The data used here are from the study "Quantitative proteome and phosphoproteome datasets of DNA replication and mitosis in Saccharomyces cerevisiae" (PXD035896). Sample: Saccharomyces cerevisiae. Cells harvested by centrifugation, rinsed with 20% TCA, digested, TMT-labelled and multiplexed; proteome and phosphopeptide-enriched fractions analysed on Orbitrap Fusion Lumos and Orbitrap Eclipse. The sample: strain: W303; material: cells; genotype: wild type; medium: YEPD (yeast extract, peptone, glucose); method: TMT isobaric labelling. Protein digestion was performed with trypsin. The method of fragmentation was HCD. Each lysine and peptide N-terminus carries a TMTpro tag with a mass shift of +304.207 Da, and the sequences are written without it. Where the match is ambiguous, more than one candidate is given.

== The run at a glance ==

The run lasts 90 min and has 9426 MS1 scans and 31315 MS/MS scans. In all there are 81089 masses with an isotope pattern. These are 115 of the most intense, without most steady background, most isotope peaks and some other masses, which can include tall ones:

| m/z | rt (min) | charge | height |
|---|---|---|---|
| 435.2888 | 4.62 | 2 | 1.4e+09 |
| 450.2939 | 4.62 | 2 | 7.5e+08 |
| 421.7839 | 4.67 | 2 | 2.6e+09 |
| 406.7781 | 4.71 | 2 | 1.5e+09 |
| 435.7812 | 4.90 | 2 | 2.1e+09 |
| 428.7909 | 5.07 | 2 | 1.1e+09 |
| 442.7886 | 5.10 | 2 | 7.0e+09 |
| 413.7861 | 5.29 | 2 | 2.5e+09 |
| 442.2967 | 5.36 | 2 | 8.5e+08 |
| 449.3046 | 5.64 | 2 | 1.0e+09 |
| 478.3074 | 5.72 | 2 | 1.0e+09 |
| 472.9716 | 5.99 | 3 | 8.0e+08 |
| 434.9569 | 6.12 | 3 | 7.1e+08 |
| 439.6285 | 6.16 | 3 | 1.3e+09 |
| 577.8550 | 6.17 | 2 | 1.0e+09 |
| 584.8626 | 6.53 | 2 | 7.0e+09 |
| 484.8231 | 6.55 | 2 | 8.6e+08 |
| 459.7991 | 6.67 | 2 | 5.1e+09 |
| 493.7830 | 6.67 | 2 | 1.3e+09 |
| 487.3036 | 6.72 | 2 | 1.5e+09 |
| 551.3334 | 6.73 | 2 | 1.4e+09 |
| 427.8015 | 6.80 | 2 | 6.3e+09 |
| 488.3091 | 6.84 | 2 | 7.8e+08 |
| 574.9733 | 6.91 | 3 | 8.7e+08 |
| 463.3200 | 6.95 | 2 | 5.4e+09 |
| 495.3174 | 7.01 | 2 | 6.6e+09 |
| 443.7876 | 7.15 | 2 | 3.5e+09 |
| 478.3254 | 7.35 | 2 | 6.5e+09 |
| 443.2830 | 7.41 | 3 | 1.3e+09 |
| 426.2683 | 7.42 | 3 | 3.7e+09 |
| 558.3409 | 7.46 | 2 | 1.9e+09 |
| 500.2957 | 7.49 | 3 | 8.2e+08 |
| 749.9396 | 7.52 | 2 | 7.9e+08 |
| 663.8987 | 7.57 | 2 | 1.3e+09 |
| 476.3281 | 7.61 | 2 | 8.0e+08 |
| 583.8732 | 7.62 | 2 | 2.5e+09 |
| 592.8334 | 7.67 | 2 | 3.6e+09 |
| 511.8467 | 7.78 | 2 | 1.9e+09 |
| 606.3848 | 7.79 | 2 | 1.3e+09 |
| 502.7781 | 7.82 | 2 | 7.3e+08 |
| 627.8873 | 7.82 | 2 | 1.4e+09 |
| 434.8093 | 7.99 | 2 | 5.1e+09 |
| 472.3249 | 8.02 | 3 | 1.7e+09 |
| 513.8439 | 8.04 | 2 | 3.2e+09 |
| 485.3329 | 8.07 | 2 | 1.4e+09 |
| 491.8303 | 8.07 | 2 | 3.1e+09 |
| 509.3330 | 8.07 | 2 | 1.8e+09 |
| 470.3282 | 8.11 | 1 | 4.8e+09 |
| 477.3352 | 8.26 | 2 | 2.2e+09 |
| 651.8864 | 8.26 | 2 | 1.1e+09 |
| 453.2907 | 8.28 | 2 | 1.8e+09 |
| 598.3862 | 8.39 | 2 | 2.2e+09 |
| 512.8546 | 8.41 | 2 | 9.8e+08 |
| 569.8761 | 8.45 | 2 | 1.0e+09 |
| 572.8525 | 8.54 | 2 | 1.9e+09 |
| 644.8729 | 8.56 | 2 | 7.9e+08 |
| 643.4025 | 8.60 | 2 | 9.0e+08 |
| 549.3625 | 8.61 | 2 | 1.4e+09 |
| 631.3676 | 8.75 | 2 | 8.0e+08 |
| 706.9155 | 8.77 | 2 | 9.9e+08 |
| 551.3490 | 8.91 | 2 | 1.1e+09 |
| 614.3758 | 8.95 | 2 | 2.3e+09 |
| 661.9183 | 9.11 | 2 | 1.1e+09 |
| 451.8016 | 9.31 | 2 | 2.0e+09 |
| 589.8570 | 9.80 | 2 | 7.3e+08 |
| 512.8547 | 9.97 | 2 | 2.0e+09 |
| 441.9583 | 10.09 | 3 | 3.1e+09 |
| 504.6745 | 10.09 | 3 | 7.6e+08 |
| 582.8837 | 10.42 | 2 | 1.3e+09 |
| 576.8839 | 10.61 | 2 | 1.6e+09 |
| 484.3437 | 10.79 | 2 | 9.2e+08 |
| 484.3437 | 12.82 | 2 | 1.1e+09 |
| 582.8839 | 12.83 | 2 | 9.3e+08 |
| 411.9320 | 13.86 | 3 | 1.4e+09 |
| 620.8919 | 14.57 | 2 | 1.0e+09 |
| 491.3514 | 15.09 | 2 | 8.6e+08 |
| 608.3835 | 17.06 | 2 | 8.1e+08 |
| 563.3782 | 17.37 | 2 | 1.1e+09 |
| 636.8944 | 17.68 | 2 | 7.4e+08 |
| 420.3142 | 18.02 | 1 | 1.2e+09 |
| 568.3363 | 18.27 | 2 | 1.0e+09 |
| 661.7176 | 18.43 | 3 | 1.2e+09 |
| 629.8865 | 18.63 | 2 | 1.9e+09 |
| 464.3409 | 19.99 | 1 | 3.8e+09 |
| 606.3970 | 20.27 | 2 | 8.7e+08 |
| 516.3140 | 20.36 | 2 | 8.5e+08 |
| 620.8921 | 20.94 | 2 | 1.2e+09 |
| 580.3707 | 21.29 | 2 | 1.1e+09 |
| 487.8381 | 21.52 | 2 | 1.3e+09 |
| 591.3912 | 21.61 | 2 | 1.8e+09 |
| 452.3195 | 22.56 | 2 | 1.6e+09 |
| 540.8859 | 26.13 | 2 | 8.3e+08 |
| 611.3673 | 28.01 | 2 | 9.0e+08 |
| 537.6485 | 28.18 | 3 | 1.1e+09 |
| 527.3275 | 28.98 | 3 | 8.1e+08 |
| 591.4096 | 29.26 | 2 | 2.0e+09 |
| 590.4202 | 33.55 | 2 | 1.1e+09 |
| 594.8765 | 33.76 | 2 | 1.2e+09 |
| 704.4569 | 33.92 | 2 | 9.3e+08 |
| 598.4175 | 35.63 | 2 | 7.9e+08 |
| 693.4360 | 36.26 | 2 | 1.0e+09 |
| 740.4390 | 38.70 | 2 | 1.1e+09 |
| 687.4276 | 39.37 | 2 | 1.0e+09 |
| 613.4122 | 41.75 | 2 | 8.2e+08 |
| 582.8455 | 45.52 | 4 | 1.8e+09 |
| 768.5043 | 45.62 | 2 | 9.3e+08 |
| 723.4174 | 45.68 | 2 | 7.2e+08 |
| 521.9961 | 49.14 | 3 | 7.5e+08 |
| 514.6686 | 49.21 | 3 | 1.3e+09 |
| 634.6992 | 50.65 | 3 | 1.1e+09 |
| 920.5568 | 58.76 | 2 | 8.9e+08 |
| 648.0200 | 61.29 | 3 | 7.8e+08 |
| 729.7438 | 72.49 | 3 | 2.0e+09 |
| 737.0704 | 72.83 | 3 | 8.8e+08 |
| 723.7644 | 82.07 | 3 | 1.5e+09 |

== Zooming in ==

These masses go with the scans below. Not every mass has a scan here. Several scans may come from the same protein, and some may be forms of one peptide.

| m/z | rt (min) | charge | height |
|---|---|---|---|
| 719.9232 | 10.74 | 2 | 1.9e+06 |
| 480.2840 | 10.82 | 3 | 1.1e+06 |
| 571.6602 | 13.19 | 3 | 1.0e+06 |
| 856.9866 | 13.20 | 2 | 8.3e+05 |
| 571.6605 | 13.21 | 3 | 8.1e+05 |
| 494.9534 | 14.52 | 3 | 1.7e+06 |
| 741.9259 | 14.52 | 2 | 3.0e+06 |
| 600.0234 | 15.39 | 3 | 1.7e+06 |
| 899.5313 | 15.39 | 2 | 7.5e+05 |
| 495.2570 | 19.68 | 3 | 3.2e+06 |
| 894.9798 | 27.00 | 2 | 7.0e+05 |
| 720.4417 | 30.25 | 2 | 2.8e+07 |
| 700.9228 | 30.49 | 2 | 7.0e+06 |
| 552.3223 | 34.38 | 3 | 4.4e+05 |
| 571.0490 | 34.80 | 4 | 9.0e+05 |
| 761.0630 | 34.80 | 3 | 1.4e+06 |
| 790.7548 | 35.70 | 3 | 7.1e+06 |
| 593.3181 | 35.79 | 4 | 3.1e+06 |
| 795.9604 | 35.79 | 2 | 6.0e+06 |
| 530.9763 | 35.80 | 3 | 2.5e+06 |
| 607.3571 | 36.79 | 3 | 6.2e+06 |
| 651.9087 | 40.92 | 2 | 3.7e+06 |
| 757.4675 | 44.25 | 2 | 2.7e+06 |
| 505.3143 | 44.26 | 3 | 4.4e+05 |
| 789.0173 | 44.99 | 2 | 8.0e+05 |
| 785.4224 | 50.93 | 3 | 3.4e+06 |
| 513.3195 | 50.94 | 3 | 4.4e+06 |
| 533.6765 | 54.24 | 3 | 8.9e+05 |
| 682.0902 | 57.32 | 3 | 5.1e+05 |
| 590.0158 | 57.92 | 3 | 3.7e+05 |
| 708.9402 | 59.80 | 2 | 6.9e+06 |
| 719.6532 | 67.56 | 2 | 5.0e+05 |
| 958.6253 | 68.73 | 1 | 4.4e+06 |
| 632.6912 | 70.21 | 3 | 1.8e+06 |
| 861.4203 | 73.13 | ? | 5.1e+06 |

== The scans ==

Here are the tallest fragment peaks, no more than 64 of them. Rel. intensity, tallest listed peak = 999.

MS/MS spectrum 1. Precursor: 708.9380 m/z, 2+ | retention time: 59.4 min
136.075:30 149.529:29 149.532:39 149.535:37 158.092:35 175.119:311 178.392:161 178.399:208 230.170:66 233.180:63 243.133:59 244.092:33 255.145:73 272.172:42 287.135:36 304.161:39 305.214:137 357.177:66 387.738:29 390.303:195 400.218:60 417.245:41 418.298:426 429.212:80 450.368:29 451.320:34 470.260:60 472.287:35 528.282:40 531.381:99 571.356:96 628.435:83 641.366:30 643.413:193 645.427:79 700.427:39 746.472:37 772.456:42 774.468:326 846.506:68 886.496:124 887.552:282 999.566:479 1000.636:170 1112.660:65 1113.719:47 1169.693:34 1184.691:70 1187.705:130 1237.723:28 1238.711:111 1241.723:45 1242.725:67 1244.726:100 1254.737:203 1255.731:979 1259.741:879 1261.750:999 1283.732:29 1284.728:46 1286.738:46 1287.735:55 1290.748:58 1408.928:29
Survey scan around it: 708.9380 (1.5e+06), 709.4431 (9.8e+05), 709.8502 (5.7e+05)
Fragment matches:
175.119: y1 +R
304.161: y2 +E
417.245: y3 +L
643.413: y5 +LI
772.456: y6 +E
886.496: y7 +N
418.298: b1 +L
531.381: b2 +I
645.427: b3 +N
774.468: b4 +E
887.552: b5 +L
1000.636: b6 +I
1113.719: b7 +L
158.092: y1-NH3
287.135: y2-NH3
400.218: y3-NH3
390.303: a1
746.472: a4
700.427: precursor-NH3++
357.177: internal INE
470.260: internal INEL
305.214: whole tag
Possible identities:
1) LINELILER	very strong, 99%
Source protein: Protein TRI1 (TRI1, Q05024)

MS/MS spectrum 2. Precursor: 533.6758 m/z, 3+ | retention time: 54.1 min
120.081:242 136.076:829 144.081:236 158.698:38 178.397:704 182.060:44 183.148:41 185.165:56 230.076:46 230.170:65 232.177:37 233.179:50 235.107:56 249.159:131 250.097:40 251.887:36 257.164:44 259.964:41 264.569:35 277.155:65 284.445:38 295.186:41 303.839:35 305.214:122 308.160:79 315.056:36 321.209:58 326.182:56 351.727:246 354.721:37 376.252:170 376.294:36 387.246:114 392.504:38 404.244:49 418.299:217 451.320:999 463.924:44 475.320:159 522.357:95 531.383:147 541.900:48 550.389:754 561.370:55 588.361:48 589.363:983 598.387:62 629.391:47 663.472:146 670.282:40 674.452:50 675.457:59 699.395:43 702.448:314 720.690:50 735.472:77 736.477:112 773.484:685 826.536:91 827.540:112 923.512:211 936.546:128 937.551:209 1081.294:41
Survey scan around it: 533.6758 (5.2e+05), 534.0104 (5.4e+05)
Fragment matches:
451.320: y1 +K
550.389: y2 +V
663.472: y3 +L
826.536: y4 +Y
376.252: b1 +A
475.320: b2 +V
589.363: b3 +N
702.448: b4 +L
773.484: b5 +A
936.546: b6 +Y
561.370: a3
674.452: a4
235.107: internal AY
249.159: internal YL-CO
277.155: internal YL
136.076: imm. Y
305.214: whole tag
Possible identities:
1) AVNLAYLVK	very strong, 99%
Source protein: Probable 2-methylcitrate dehydratase (PDH1, Q12428)

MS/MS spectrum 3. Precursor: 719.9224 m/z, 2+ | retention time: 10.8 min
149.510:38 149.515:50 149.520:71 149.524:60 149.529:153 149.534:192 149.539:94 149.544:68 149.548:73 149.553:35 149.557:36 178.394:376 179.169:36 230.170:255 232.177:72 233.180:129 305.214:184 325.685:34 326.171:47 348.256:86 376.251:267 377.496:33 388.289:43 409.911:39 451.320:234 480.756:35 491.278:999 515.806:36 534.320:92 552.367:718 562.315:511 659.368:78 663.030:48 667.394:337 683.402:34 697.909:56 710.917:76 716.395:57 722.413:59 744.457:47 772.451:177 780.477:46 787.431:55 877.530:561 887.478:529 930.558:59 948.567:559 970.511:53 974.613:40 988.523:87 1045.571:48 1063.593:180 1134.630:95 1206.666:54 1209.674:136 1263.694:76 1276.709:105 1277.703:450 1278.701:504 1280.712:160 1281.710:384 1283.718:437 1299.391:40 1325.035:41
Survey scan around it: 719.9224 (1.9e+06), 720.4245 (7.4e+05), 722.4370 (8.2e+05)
Fragment matches:
451.320: y1 +K
552.367: y2 +T
667.394: y3 +D
780.477: y4 +I
877.530: y5 +P
948.567: y6 +A
1063.593: y7 +D
376.251: b1 +A
491.278: b2 +D
562.315: b3 +A
659.368: b4 +P
772.451: b5 +I
887.478: b6 +D
988.523: b7 +T
930.558: y6-H2O
970.511: b7-H2O
348.256: a1
534.320: a3
744.457: a5
710.917: precursor-H2O++
326.171: internal PID
305.214: whole tag
Possible identities:
1) ADAPIDTK	very strong, 99%
Source protein: Glycolipid 2-alpha-mannosyltransferase (KRE2, P27809)

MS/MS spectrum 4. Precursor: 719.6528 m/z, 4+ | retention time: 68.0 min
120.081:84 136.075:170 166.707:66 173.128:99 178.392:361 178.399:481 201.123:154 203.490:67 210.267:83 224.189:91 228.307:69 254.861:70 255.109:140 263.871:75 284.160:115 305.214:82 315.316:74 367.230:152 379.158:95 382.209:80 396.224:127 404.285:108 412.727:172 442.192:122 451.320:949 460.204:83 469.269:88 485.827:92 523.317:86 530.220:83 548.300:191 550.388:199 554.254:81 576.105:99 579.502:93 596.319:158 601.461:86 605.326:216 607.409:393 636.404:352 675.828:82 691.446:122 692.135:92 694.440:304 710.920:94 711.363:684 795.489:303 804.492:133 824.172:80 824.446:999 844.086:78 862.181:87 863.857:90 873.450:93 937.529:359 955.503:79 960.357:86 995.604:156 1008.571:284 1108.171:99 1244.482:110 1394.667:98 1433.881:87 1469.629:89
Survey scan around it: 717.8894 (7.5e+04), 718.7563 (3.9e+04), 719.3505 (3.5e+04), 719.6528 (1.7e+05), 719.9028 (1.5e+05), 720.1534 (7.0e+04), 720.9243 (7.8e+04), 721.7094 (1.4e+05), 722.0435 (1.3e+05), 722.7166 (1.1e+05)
Fragment matches:
451.320: y1 +K
550.388: y2 +V
607.409: y3 +G
694.440: y4 +S
795.489: y5 +T
995.604: y7 +TV
548.300: b2 +QD
711.363: b3 +Y
824.446: b4 +L
937.529: b5 +L
1008.571: b6 +A
173.128: internal SI-CO
201.123: internal SI
136.075: imm. Y
305.214: whole tag
Possible identities:
1) QDYLLANSIGSDVTVTVTSGVK	very strong, 99%
Source protein: PAB1-binding protein 1 (PBP1, P53297)

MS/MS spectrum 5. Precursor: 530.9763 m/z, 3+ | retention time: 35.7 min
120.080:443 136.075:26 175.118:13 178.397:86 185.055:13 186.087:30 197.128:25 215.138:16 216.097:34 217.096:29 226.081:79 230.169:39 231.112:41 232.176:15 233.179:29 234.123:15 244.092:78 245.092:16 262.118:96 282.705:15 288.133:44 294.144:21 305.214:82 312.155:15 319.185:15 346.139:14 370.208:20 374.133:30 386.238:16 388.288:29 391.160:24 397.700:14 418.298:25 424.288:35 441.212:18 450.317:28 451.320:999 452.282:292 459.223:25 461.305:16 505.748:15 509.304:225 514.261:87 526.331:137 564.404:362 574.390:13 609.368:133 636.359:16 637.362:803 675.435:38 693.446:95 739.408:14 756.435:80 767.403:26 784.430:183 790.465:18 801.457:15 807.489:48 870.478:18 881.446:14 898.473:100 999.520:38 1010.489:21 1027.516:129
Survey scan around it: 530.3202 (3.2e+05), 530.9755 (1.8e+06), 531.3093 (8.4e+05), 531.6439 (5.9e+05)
Fragment matches:
451.320: y1 +K
564.404: y2 +I
282.705: y2++
693.446: y3 +E
807.489: y4 +N
452.282: b1 +F
509.304: b2 +G
637.362: b3 +Q
784.430: b4 +F
898.473: b5 +N
1027.516: b6 +E
675.435: y3-H2O
790.465: y4-NH3
767.403: b4-NH3
881.446: b5-NH3
1010.489: b6-NH3
424.288: a1
609.368: a3
756.435: a4
870.478: a5
999.520: a6
186.087: internal GQ
216.097: internal NE-CO
226.081: internal NE-H2O
234.123: internal FN-CO
244.092: internal NE
262.118: internal FN
391.160: internal FNE
120.080: imm. F
305.214: whole tag
Possible identities:
1) FGQFNEIK	very strong, 99%
Source protein: Peroxiredoxin PRX1, mitochondrial (PRX1, P34227)

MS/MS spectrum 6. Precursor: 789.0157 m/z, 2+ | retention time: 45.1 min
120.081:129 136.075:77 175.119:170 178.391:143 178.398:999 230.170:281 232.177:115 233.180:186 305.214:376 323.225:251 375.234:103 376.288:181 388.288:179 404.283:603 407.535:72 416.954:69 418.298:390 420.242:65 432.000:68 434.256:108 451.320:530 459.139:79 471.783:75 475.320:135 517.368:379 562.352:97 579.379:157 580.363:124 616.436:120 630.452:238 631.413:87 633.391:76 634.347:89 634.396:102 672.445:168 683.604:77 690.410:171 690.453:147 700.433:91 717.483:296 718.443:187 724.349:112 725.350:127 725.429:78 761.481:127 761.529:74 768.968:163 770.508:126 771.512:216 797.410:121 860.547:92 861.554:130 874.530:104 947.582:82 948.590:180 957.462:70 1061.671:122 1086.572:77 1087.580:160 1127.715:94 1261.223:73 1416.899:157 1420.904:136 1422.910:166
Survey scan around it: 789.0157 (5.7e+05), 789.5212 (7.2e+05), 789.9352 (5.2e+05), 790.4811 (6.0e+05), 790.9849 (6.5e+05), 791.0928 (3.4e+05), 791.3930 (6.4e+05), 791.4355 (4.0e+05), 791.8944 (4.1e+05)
Fragment matches:
451.320: y1 +K
579.379: y2 +Q
860.547: y5 +APL
947.582: y6 +S
404.283: b1 +V
517.368: b2 +L
630.452: b3 +L
717.483: b4 +S
562.352: y2-NH3
770.508: b5-H2O
376.288: a1
305.214: whole tag
Possible identities:
1) VLLSAPLQK	moderate, 80%
Source protein: Protein TRI1 (TRI1, Q05024), if the peptide is right

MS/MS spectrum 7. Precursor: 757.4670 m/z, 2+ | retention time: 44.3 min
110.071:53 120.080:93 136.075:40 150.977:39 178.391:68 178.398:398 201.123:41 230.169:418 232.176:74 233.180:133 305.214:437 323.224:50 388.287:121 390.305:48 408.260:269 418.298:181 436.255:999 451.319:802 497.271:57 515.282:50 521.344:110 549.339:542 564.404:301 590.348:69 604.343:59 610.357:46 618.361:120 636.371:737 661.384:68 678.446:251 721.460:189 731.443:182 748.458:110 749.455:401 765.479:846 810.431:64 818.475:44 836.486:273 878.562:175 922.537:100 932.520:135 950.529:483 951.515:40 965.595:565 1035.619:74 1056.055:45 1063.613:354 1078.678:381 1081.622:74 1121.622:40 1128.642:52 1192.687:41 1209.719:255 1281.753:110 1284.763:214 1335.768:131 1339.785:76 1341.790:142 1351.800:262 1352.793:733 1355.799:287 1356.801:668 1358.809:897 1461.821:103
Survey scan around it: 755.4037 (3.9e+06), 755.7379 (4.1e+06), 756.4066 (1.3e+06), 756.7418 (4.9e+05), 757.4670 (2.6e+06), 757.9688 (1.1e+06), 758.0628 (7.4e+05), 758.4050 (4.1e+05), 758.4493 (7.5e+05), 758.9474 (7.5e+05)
Fragment matches:
451.319: y1 +K
564.404: y2 +L
678.446: y3 +N
765.479: y4 +S
878.562: y5 +I
965.595: y6 +S
1078.678: y7 +I
436.255: b1 +M
549.339: b2 +I
636.371: b3 +S
749.455: b4 +I
836.486: b5 +S
950.529: b6 +N
1063.613: b7 +L
618.361: b3-H2O
731.443: b4-H2O
818.475: b5-H2O
932.520: b6-H2O
408.260: a1
521.344: a2
721.460: a4
922.537: a6
1035.619: a7
748.458: precursor-H2O++
201.123: internal IS
305.214: whole tag
Possible identities:
1) MISISNLK	very strong, 99%
Source protein: Multiple RNA-binding domain-containing protein 1 (MRD1, Q06106)

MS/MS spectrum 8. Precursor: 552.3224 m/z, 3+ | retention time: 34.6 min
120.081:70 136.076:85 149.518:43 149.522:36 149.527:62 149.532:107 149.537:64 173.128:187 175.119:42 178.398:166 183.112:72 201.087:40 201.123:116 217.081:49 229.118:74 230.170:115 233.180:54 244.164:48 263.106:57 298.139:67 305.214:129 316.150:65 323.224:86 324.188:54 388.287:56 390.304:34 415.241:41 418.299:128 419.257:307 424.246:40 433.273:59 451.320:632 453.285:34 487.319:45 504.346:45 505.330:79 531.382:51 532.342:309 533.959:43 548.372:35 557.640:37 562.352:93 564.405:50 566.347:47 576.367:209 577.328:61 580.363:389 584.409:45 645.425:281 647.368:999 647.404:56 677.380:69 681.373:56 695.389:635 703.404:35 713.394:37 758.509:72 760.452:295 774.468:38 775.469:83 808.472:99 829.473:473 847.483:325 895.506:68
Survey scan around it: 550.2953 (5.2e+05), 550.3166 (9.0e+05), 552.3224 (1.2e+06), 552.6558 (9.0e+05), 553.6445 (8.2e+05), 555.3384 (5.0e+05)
Fragment matches:
451.320: y1 +K
580.363: y2 +E
695.389: y3 +D
808.472: y4 +L
895.506: y5 +S
419.257: b1 +N
532.342: b2 +I
647.368: b3 +D
760.452: b4 +L
847.483: b5 +S
562.352: y2-H2O
677.380: y3-H2O
829.473: b5-H2O
504.346: a2
173.128: internal LS-CO
183.112: internal LS-H2O
201.123: internal LS
229.118: internal ID
298.139: internal DLS-H2O
316.150: internal DLS
305.214: whole tag
Possible identities:
1) NIDLSLDEK	very strong, 99%
Source protein: PAB1-binding protein 1 (PBP1, P53297)

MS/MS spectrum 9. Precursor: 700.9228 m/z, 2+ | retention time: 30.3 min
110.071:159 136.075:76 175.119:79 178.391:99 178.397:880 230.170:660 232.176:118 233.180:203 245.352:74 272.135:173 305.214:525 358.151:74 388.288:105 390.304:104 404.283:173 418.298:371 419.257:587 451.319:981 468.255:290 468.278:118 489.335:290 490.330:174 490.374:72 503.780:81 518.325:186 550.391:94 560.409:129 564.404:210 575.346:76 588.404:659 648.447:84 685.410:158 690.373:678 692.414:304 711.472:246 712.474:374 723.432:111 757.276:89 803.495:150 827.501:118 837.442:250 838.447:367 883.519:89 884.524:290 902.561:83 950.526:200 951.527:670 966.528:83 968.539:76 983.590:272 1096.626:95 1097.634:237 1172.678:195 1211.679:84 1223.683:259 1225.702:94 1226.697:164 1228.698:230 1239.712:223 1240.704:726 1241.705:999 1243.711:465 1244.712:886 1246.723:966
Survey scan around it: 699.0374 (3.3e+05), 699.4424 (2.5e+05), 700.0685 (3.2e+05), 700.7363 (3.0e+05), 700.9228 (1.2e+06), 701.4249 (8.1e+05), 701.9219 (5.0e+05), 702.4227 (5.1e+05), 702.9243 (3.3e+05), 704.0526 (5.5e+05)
Fragment matches:
451.319: y1 +K
564.404: y2 +I
711.472: y3 +F
883.519: y5 +GD
419.257: b1 +N
518.325: b2 +V
575.346: b3 +G
690.373: b4 +D
837.442: b5 +F
950.526: b6 +I
490.330: a2
692.414: precursor-NH3++
305.214: whole tag
Possible identities:
1) NVGDFIK	moderate, 80%
Source protein: Dihydrolipoyllysine-residue succinyltransferase component of 2-oxoglutarate dehydrogenase complex, mitochondrial (KGD2, P19262), if the peptide is right

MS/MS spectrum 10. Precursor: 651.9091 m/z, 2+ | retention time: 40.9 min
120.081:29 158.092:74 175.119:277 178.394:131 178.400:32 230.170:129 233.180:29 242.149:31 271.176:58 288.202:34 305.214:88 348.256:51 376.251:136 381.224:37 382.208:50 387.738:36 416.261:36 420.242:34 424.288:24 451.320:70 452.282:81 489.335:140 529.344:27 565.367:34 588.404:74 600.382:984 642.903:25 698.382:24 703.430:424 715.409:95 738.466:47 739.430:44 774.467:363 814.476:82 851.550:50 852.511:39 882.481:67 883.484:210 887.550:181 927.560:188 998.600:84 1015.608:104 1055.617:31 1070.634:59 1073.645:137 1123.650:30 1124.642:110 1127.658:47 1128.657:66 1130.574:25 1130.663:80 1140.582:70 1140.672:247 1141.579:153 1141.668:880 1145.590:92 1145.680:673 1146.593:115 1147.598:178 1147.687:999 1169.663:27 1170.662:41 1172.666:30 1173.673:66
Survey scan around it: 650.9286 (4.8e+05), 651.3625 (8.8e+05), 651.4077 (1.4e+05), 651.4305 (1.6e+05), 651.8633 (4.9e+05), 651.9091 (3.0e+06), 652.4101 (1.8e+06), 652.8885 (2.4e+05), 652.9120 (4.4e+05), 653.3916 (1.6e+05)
Fragment matches:
175.119: y1 +R
288.202: y2 +L
416.261: y3 +Q
529.344: y4 +I
600.382: y5 +A
715.409: y6 +D
814.476: y7 +V
927.560: y8 +L
376.251: b1 +A
489.335: b2 +L
588.404: b3 +V
703.430: b4 +D
774.467: b5 +A
887.550: b6 +I
1015.608: b7 +Q
158.092: y1-NH3
271.176: y2-NH3
698.382: y6-NH3
348.256: a1
642.903: precursor-H2O++
305.214: whole tag
Possible identities:
1) ALVDAIQLR	very strong, 99%
Source protein: EKC/KEOPS complex subunit CGI121 (CGI121, Q03705)

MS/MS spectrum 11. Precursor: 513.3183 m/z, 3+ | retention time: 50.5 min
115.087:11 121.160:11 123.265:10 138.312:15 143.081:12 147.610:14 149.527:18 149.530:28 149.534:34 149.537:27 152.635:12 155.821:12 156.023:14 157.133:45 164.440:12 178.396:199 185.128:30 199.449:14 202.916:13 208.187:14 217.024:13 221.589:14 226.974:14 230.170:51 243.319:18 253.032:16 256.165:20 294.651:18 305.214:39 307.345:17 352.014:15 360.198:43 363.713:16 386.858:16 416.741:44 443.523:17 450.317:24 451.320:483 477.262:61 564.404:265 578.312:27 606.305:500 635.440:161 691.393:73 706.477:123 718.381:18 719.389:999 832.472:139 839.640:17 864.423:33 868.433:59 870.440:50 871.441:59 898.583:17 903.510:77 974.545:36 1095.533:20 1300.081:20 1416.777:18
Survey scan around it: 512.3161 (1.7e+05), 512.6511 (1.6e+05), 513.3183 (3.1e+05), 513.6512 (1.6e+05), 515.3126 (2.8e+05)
Fragment matches:
451.320: y1 +K
564.404: y2 +L
635.440: y3 +A
706.477: y4 +A
477.262: b2 +GD
606.305: b3 +E
719.389: b4 +L
832.472: b5 +L
903.510: b6 +A
974.545: b7 +A
578.312: a3
691.393: a4
115.087: internal AA-CO
143.081: internal AA
157.133: internal LA-CO
185.128: internal LA
256.165: internal LAA
305.214: whole tag
Possible identities:
1) GDELLAALK	very strong, 99%
Source protein: PAB1-binding protein 1 (PBP1, P53297)

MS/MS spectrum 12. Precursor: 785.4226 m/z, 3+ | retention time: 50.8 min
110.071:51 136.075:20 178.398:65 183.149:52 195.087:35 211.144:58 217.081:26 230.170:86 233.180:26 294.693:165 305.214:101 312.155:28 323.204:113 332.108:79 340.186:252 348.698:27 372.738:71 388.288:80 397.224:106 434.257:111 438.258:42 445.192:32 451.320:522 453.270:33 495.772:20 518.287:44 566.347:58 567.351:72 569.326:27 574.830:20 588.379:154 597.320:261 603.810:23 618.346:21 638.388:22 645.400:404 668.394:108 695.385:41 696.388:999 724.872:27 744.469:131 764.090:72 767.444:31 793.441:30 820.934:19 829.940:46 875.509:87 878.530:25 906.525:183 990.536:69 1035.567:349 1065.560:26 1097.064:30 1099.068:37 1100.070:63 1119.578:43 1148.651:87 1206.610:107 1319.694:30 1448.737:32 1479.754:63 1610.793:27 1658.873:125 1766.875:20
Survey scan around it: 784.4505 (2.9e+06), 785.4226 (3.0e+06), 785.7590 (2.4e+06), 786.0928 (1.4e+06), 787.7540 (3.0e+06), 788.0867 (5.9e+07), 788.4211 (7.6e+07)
Fragment matches:
451.320: y1 +K
588.379: y2 +H
294.693: y2++
645.400: y3 +G
323.204: y3++
744.469: y4 +V
372.738: y4++
875.509: y5 +M
438.258: y5++
990.536: y6 +D
495.772: y6++
1119.578: y7 +E
1206.610: y8 +S
603.810: y8++
1319.694: y9 +I
1448.737: y10 +E
724.872: y10++
1658.873: y12 +PI
829.940: y12++
434.257: b1 +E
597.320: b2 +Y
696.388: b3 +V
793.441: b4 +P
906.525: b5 +I
1035.567: b6 +E
1148.651: b7 +I
1479.754: b10 +SED
1610.793: b11 +M
1766.875: b13 +VG
820.934: y12-H2O++
569.326: a2
668.394: a3
878.530: a5
183.149: internal PI-CO
195.087: internal GH
211.144: internal PI
217.081: internal SE
332.108: internal SED
340.186: internal PIE
445.192: internal ISED
453.270: internal PIEI
110.071: imm. H
136.075: imm. Y
305.214: whole tag
Possible identities:
1) EYVPIEISEDMVGHK	very strong, 99%
Source protein: Small ribosomal subunit protein uS19m (RSM19, P53733)

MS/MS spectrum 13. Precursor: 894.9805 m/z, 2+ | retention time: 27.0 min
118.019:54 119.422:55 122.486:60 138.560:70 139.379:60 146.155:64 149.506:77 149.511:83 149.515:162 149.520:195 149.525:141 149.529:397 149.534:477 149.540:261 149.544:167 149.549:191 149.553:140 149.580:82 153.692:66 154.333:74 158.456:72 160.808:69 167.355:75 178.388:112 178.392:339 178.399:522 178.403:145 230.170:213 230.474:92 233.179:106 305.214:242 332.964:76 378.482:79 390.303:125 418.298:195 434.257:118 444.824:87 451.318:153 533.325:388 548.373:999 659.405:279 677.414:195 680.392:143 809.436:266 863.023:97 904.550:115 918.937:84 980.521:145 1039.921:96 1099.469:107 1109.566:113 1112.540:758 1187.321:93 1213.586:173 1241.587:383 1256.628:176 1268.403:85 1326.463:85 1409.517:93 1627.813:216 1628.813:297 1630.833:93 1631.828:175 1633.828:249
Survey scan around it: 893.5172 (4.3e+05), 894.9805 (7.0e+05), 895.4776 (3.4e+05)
Fragment matches:
451.318: y1 +K
548.373: y2 +P
677.414: y3 +E
980.521: y6 +STD
1109.566: y7 +E
1256.628: y8 +F
418.298: b1 +L
533.325: b2 +D
680.392: b3 +F
809.436: b4 +E
1112.540: b7 +STD
1241.587: b8 +E
659.405: y3-H2O
390.303: a1
1213.586: a8
305.214: whole tag
Possible identities:
1) LDFESTDEPK	very strong, 99%
Source protein: Antiviral helicase SKI2 (SKI2, P35207)

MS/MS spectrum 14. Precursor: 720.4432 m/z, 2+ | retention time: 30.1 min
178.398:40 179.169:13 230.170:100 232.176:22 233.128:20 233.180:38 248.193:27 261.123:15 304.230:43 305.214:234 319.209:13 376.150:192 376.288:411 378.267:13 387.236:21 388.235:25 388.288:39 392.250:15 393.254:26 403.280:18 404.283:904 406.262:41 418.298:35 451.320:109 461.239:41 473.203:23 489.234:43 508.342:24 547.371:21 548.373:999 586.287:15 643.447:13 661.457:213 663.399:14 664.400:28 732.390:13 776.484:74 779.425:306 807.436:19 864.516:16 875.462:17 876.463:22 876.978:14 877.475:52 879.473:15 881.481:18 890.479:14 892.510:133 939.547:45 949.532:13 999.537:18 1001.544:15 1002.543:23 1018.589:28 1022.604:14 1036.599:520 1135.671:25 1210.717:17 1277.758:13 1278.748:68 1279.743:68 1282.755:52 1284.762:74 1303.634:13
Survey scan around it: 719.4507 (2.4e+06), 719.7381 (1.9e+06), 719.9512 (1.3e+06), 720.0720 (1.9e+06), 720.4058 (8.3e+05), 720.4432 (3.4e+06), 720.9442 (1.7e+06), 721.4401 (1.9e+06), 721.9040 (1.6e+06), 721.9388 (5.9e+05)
Fragment matches:
451.320: y1 +K
548.373: y2 +P
661.457: y3 +I
776.484: y4 +D
939.547: y5 +Y
1036.599: y6 +P
404.283: b1 +V
664.400: b3 +PY
779.425: b4 +D
892.510: b5 +I
643.447: y3-H2O
1018.589: y6-H2O
376.288: a1
864.516: a5
233.128: internal PY-CO
261.123: internal PY
376.150: internal PYD
489.234: internal PYDI
586.287: internal PYDIP
305.214: whole tag
Possible identities:
1) VPYDIPK	very strong, 99%
Source protein: PAB1-binding protein 1 (PBP1, P53297)

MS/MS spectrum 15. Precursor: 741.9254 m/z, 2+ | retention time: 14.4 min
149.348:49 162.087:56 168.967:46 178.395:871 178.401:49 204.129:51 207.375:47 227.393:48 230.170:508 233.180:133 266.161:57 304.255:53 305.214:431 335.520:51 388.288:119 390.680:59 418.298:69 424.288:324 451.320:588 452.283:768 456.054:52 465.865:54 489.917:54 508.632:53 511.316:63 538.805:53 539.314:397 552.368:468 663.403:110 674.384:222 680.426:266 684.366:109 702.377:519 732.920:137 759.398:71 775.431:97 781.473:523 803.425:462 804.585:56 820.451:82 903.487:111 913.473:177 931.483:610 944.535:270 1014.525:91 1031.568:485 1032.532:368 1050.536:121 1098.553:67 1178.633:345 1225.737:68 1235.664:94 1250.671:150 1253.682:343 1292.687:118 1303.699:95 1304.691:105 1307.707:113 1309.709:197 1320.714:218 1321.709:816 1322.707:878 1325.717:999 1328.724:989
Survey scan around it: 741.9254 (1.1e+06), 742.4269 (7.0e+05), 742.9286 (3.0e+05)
Fragment matches:
451.320: y1 +K
552.368: y2 +T
680.426: y3 +Q
781.473: y4 +T
944.535: y5 +Y
1031.568: y6 +S
452.283: b1 +F
539.314: b2 +S
702.377: b3 +Y
803.425: b4 +T
931.483: b5 +Q
1032.532: b6 +T
663.403: y3-NH3
684.366: b3-H2O
913.473: b5-H2O
1014.525: b6-H2O
424.288: a1
511.316: a2
674.384: a3
775.431: a4
903.487: a5
732.920: precursor-H2O++
305.214: whole tag
Possible identities:
1) FSYTQTK	very strong, 99%
Source protein: Small ribosomal subunit protein uS19m (RSM19, P53733)

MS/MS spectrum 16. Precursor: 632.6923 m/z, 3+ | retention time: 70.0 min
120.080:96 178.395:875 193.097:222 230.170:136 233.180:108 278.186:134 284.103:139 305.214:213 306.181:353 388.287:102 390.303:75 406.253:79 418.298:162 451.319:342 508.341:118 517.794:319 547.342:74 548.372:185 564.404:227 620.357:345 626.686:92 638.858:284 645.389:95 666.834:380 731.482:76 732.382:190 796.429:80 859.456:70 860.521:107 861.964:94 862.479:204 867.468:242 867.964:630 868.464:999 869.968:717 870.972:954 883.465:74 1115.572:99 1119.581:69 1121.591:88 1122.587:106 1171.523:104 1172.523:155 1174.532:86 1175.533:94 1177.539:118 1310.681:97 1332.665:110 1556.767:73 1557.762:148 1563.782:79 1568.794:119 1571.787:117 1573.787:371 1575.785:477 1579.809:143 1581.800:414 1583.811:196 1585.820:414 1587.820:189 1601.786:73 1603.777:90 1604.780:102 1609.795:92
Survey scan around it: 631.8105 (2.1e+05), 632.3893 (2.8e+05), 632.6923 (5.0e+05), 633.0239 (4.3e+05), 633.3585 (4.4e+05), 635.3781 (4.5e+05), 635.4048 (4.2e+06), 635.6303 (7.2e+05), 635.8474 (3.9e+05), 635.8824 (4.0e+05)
Fragment matches:
451.319: y1 +K
564.404: y2 +L
517.794: y6++
638.858: y8++ +LE
418.298: b1 +L
620.357: b3 +SD
862.479: b5 +LE
1332.665: b9
390.303: a1
626.686: precursor-H2O+++
120.080: imm. F
305.214: whole tag
Possible identities:
1) LSDLEVSFDLK and a sodium ion in place of a proton (+21.982 Da), position not fixed by the fragments	weak, 60%
Source protein: Actin-interacting protein 1 (AIP1, P46680), if the peptide is right

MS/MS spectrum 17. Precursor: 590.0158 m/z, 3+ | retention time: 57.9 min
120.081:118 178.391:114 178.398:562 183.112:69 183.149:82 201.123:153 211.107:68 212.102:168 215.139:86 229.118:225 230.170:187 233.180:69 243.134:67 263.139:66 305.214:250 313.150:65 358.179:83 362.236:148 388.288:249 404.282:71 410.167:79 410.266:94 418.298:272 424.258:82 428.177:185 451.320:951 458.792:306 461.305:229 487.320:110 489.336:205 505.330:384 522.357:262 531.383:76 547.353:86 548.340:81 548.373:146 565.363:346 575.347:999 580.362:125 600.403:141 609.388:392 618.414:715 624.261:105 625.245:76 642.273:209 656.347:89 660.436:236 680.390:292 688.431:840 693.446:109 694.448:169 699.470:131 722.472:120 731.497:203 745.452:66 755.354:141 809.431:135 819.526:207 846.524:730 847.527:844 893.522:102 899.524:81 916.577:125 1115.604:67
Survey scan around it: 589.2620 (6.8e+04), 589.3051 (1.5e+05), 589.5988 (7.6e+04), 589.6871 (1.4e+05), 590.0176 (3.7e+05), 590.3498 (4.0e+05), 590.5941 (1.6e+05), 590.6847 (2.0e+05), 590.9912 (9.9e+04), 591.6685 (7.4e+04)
Fragment matches:
451.320: y1 +K
565.363: y2 +N
680.390: y3 +D
809.431: y4 +E
418.298: b1 +L
505.330: b2 +S
618.414: b3 +I
731.497: b4 +L
846.524: b5 +D
547.353: y2-H2O
548.340: y2-NH3
487.320: b2-H2O
600.403: b3-H2O
305.214: whole tag
Possible identities:
1) LSILDLEDNK	very strong, 99%
Source protein: Leucine-rich repeat-containing protein SOG2 (SOG2, Q08817)

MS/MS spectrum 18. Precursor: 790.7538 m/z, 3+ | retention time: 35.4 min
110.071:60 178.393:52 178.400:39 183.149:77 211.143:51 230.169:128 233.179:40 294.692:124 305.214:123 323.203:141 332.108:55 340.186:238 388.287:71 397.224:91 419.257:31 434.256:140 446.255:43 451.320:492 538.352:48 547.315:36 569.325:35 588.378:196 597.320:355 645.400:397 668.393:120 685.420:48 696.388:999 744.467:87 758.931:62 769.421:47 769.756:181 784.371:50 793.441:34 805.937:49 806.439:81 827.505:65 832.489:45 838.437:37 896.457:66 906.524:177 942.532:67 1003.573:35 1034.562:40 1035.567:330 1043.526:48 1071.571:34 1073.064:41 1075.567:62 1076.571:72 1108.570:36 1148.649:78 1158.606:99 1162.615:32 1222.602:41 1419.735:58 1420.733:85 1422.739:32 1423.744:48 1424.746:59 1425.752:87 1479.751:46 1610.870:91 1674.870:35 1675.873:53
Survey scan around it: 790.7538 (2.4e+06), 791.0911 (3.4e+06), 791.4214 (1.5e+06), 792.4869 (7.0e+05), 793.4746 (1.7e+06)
Relative to scan 12, the neutral mass is about 15.99 Da heavier. Shared peaks include that scan's b7, b10, y1, y2, y2++, y3, y3++ and y4. Shifted by that mass, divided by the ion's charge: scan 12's y5++ to 446.255, y8 to 1222.602, y12 to 1674.870.
Fragment matches:
451.320: y1 +K
588.378: y2 +H
294.692: y2++
645.400: y3 +G
323.203: y3++
744.467: y4 +V
446.255: y5++ +M[Oxidation]
1222.602: y8 +SED
1674.870: y12
434.256: b1 +E
597.320: b2 +Y
696.388: b3 +V
793.441: b4 +P
906.524: b5 +I
1035.567: b6 +E
1148.649: b7 +I
1479.751: b10 +SED
827.505: y5-CH4SO
942.532: y6-CH4SO
1071.571: y7-CH4SO
1158.606: y8-CH4SO
1610.870: y12-CH4SO
569.325: a2
668.393: a3
769.421: precursor-CH4SO+++
183.149: internal PI-CO
211.143: internal PI
332.108: internal SED
340.186: internal PIE
110.071: imm. H
305.214: whole tag
1675.873: y12 isotope
Possible identities:
1) EYVPIEISEDM[Oxidation]VGHK	very strong, 99%
Source protein: Small ribosomal subunit protein uS19m (RSM19, P53733)

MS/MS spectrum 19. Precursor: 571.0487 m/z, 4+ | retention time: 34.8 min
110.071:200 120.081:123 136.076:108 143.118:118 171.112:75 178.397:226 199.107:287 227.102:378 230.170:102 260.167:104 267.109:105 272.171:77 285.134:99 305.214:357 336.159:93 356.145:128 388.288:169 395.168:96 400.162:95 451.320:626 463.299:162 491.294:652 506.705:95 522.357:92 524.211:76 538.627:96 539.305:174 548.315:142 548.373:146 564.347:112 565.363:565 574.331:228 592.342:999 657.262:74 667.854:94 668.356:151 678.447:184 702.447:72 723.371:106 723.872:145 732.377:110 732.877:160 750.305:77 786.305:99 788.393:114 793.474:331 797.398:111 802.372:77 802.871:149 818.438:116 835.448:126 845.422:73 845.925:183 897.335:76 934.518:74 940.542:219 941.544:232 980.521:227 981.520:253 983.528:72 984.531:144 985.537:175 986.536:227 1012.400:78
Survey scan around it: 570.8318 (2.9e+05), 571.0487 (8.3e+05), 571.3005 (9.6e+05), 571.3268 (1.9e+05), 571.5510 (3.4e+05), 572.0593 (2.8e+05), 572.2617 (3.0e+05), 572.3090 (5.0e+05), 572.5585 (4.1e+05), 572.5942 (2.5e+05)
Fragment matches:
451.320: y1 +K
565.363: y2 +N
678.447: y3 +I
793.474: y4 +D
940.542: y5 +F
539.305: y6++ +H
667.854: y9++ +GAE
732.377: y10++ +E
845.422: y12++ +PE
491.294: b1 +W
592.342: b2 +T
818.438: b4 +PE
802.372: b11++
723.371: y10-H2O++
574.331: b2-H2O
463.299: a1
564.347: a2
171.112: internal TP-CO
199.107: internal TP
227.102: internal PE
267.109: internal EH
285.134: internal HF
356.145: internal PEE
395.168: internal GAEH
400.162: internal HFD
110.071: imm. H
120.081: imm. F
305.214: whole tag
668.356: y9++ isotope
723.872: y10-H2O++ isotope
732.877: y10++ isotope
941.544: y5 isotope
Possible identities:
1) WTPEEGAEHFDINK	very strong, 99%
Source protein: PAB1-binding protein 1 (PBP1, P53297)

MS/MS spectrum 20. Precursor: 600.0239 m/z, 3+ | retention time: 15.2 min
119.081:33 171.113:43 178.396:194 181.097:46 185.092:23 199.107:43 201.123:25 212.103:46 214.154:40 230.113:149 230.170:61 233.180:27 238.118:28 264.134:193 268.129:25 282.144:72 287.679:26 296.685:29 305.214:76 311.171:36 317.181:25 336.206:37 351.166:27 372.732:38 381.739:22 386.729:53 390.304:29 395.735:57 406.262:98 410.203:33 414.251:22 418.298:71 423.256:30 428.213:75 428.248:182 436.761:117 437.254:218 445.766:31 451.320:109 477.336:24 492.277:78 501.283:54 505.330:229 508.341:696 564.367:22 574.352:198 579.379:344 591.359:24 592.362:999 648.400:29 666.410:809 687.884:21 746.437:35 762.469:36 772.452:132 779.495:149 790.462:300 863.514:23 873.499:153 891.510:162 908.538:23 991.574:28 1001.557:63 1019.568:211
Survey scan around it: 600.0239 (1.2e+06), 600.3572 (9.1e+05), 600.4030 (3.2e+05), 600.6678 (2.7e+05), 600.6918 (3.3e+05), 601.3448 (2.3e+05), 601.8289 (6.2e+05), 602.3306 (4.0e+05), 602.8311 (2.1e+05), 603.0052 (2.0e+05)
Fragment matches:
451.320: y1 +K
508.341: y2 +G
579.379: y3 +A
666.410: y4 +S
779.495: y5 +I
406.262: b1 +T
505.330: b2 +V
592.362: b3 +S
790.462: b5 +PT
891.510: b6 +T
1019.568: b7 +Q
648.400: y4-H2O
762.469: y5-NH3
381.739: y5-NH3++
445.766: y6-NH3++
991.574: y7-NH3
574.352: b3-H2O
772.452: b5-H2O
873.499: b6-H2O
1001.557: b7-H2O
477.336: a2
564.367: a3
863.514: a6
171.113: internal PT-CO
181.097: internal PT-H2O
185.092: internal SP
199.107: internal PT
201.123: internal IS
212.103: internal TQ-H2O
230.113: internal TQ
428.213: internal PTTQ
305.214: whole tag
Possible identities:
1) TVSPTTQISAGK	very strong, 99%
Source protein: PAB1-binding protein 1 (PBP1, P53297)

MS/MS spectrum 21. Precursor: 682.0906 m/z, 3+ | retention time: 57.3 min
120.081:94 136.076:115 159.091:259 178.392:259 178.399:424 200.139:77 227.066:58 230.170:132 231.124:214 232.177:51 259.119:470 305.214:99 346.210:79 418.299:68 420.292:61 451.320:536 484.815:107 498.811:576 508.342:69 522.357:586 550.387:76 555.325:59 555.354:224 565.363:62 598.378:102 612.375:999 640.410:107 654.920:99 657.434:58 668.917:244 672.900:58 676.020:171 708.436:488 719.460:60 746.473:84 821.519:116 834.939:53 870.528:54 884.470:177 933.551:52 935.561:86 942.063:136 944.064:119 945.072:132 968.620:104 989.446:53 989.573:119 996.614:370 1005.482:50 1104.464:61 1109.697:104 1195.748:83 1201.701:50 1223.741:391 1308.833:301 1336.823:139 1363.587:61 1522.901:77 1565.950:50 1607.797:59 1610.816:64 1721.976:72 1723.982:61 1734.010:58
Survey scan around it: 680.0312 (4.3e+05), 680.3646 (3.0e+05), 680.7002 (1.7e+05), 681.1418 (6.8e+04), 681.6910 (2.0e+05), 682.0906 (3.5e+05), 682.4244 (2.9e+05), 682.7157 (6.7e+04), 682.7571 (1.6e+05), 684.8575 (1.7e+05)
Fragment matches:
451.320: y1 +K
522.357: y2 +A
708.436: y3 +W
821.519: y4 +I
935.561: y5 +N
657.434: b3 +RPV
996.614: b6 +PLE
498.811: b6++
1109.697: b7 +I
555.354: b7++
1223.741: b8 +N
612.375: b8++
1336.823: b9 +I
668.917: b9++
1522.901: b10 +W
346.210: y3-NH3++
640.410: b3-NH3
968.620: a6
1195.748: a8
1308.833: a9
159.091: imm. W
305.214: whole tag
Possible identities:
1) RPVPLEINIWAK	very strong, 99%
Source protein: Antiviral helicase SKI2 (SKI2, P35207)

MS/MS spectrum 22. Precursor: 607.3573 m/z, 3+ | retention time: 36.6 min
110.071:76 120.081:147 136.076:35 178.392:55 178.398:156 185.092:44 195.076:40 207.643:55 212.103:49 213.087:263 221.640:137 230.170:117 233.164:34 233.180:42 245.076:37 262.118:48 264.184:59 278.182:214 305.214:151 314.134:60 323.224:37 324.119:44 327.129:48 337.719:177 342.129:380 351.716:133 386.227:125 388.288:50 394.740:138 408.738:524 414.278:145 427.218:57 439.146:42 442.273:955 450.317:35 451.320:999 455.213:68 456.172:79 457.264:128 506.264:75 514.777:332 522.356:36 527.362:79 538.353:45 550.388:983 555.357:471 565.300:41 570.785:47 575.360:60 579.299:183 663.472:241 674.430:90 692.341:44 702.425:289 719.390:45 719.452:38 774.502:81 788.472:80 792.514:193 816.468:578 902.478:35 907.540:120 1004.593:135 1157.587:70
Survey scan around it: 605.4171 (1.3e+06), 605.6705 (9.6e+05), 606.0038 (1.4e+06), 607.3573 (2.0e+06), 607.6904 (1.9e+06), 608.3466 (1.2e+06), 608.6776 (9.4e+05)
Fragment matches:
451.320: y1 +K
550.388: y2 +V
663.472: y3 +I
792.514: y4 +E
907.540: y5 +D
1004.593: y6 +P
442.273: b1 +H
221.640: b1++
555.357: b2 +L
278.182: b2++
702.425: b3 +F
351.716: b3++
816.468: b4 +N
408.738: b4++
457.264: b5++ +P
514.777: b6++ +D
1157.587: b7 +E
579.299: b7++
774.502: y4-H2O
506.264: b6-NH3++
570.785: b7-NH3++
414.278: a1
527.362: a2
674.430: a3
788.472: a4
185.092: internal PD-CO
212.103: internal NP
213.087: internal PD
245.076: internal DE
262.118: internal FN
324.119: internal PDE-H2O
327.129: internal NPD
342.129: internal PDE
455.213: internal PDEI
456.172: internal NPDE
110.071: imm. H
120.081: imm. F
305.214: whole tag
Possible identities:
1) HLFNPDEIVK	very strong, 99%
Source protein: Protein TRI1 (TRI1, Q05024)

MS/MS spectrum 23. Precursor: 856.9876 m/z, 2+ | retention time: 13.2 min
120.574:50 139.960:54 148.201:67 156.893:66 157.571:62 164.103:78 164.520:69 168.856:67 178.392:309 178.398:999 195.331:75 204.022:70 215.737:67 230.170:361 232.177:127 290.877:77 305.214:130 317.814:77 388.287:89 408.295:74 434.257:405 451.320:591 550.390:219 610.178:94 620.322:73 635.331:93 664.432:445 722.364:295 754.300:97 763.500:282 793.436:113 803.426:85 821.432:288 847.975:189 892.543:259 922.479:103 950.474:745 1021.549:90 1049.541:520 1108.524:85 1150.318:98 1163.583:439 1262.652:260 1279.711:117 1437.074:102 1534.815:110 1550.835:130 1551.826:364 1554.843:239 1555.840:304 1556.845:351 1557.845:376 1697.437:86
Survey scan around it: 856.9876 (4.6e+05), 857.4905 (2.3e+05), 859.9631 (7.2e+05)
Fragment matches:
451.320: y1 +K
550.390: y2 +V
664.432: y3 +N
763.500: y4 +V
892.543: y5 +E
1279.711: y9
434.257: b1 +E
635.331: b3 +SN
722.364: b4 +S
821.432: b5 +V
950.474: b6 +E
1049.541: b7 +V
1163.583: b8 +N
1262.652: b9 +V
803.426: b5-H2O
793.436: a5
922.479: a6
1021.549: a7
847.975: precursor-H2O++
305.214: whole tag
Possible identities:
1) ESNSVEVNVK	very strong, 99%
Source protein: Actin-interacting protein 1 (AIP1, P46680)

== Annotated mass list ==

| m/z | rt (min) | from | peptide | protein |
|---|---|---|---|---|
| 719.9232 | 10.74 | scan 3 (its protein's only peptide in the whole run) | ADAPIDTK | KRE2 (rests on one peptide) |
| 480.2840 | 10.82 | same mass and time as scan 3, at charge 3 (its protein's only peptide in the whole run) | ADAPIDTK | KRE2 (rests on one peptide) |
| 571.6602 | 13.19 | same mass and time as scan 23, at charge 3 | ESNSVEVNVK | AIP1 |
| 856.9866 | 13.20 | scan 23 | ESNSVEVNVK | AIP1 |
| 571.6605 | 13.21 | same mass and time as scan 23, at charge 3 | ESNSVEVNVK | AIP1 |
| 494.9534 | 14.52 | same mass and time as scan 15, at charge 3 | FSYTQTK | RSM19 |
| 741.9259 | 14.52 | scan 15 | FSYTQTK | RSM19 |
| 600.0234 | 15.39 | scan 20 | TVSPTTQISAGK | PBP1 |
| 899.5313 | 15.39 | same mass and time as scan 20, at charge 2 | TVSPTTQISAGK | PBP1 |
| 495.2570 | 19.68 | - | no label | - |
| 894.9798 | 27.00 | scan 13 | LDFESTDEPK | SKI2 |
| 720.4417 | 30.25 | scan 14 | VPYDIPK | PBP1 |
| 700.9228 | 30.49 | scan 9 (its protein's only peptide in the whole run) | NVGDFIK (uncertain) | KGD2, if the peptide is right (rests on one peptide) |
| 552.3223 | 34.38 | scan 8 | NIDLSLDEK | PBP1 |
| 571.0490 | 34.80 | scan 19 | WTPEEGAEHFDINK | PBP1 |
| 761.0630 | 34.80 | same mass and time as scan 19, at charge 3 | WTPEEGAEHFDINK | PBP1 |
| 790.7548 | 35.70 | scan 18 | EYVPIEISEDM[Oxidation]VGHK | RSM19 |
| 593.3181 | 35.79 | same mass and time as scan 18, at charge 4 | EYVPIEISEDM[Oxidation]VGHK | RSM19 |
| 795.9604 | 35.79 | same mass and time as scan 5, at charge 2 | FGQFNEIK | PRX1 |
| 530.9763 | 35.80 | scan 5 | FGQFNEIK | PRX1 |
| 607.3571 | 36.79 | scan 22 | HLFNPDEIVK | TRI1 |
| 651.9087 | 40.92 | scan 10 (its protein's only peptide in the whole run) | ALVDAIQLR | CGI121 (rests on one peptide) |
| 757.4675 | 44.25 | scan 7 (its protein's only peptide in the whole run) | MISISNLK | MRD1 (rests on one peptide) |
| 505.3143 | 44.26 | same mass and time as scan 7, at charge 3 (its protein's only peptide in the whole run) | MISISNLK | MRD1 (rests on one peptide) |
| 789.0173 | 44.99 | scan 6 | VLLSAPLQK (uncertain) | TRI1, if the peptide is right |
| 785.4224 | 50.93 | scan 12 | EYVPIEISEDMVGHK | RSM19 |
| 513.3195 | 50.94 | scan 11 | GDELLAALK | PBP1 |
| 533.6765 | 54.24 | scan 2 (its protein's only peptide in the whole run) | AVNLAYLVK | PDH1 (rests on one peptide) |
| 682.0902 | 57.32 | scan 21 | RPVPLEINIWAK | SKI2 |
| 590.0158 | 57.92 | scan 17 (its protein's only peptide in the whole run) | LSILDLEDNK | SOG2 (rests on one peptide) |
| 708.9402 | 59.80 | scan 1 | LINELILER | TRI1 |
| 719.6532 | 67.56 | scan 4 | QDYLLANSIGSDVTVTVTSGVK | PBP1 |
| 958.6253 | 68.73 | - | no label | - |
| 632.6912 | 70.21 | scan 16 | LSDLEVSFDLK, carrying a sodium ion in place of a proton (+21.982 Da) at an undetermined site (uncertain) | AIP1, if the peptide is right |
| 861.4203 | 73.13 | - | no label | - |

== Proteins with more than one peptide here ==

- Scans 1 and 22: 2 peptides of Protein TRI1 (TRI1, Q05024). These scans cover residues 46-54 and 192-201 of its 226 residues. Scan 6 may belong here too.
- Scans 4, 8, 11, 14, 19 and 20: 6 peptides of PAB1-binding protein 1 (PBP1, P53297). These scans cover residues 52-73, 132-140, 192-205, 299-307, 396-402 and 434-445 of its 722 residues.
- Scans 12, 15 and 18: 2 peptides of Small ribosomal subunit protein uS19m (RSM19, P53733). These scans cover residues 58-72 and 83-89 of its 91 residues.
- Scans 13 and 21: 2 peptides of Antiviral helicase SKI2 (SKI2, P35207). These scans cover residues 36-45 and 504-515 of its 1287 residues.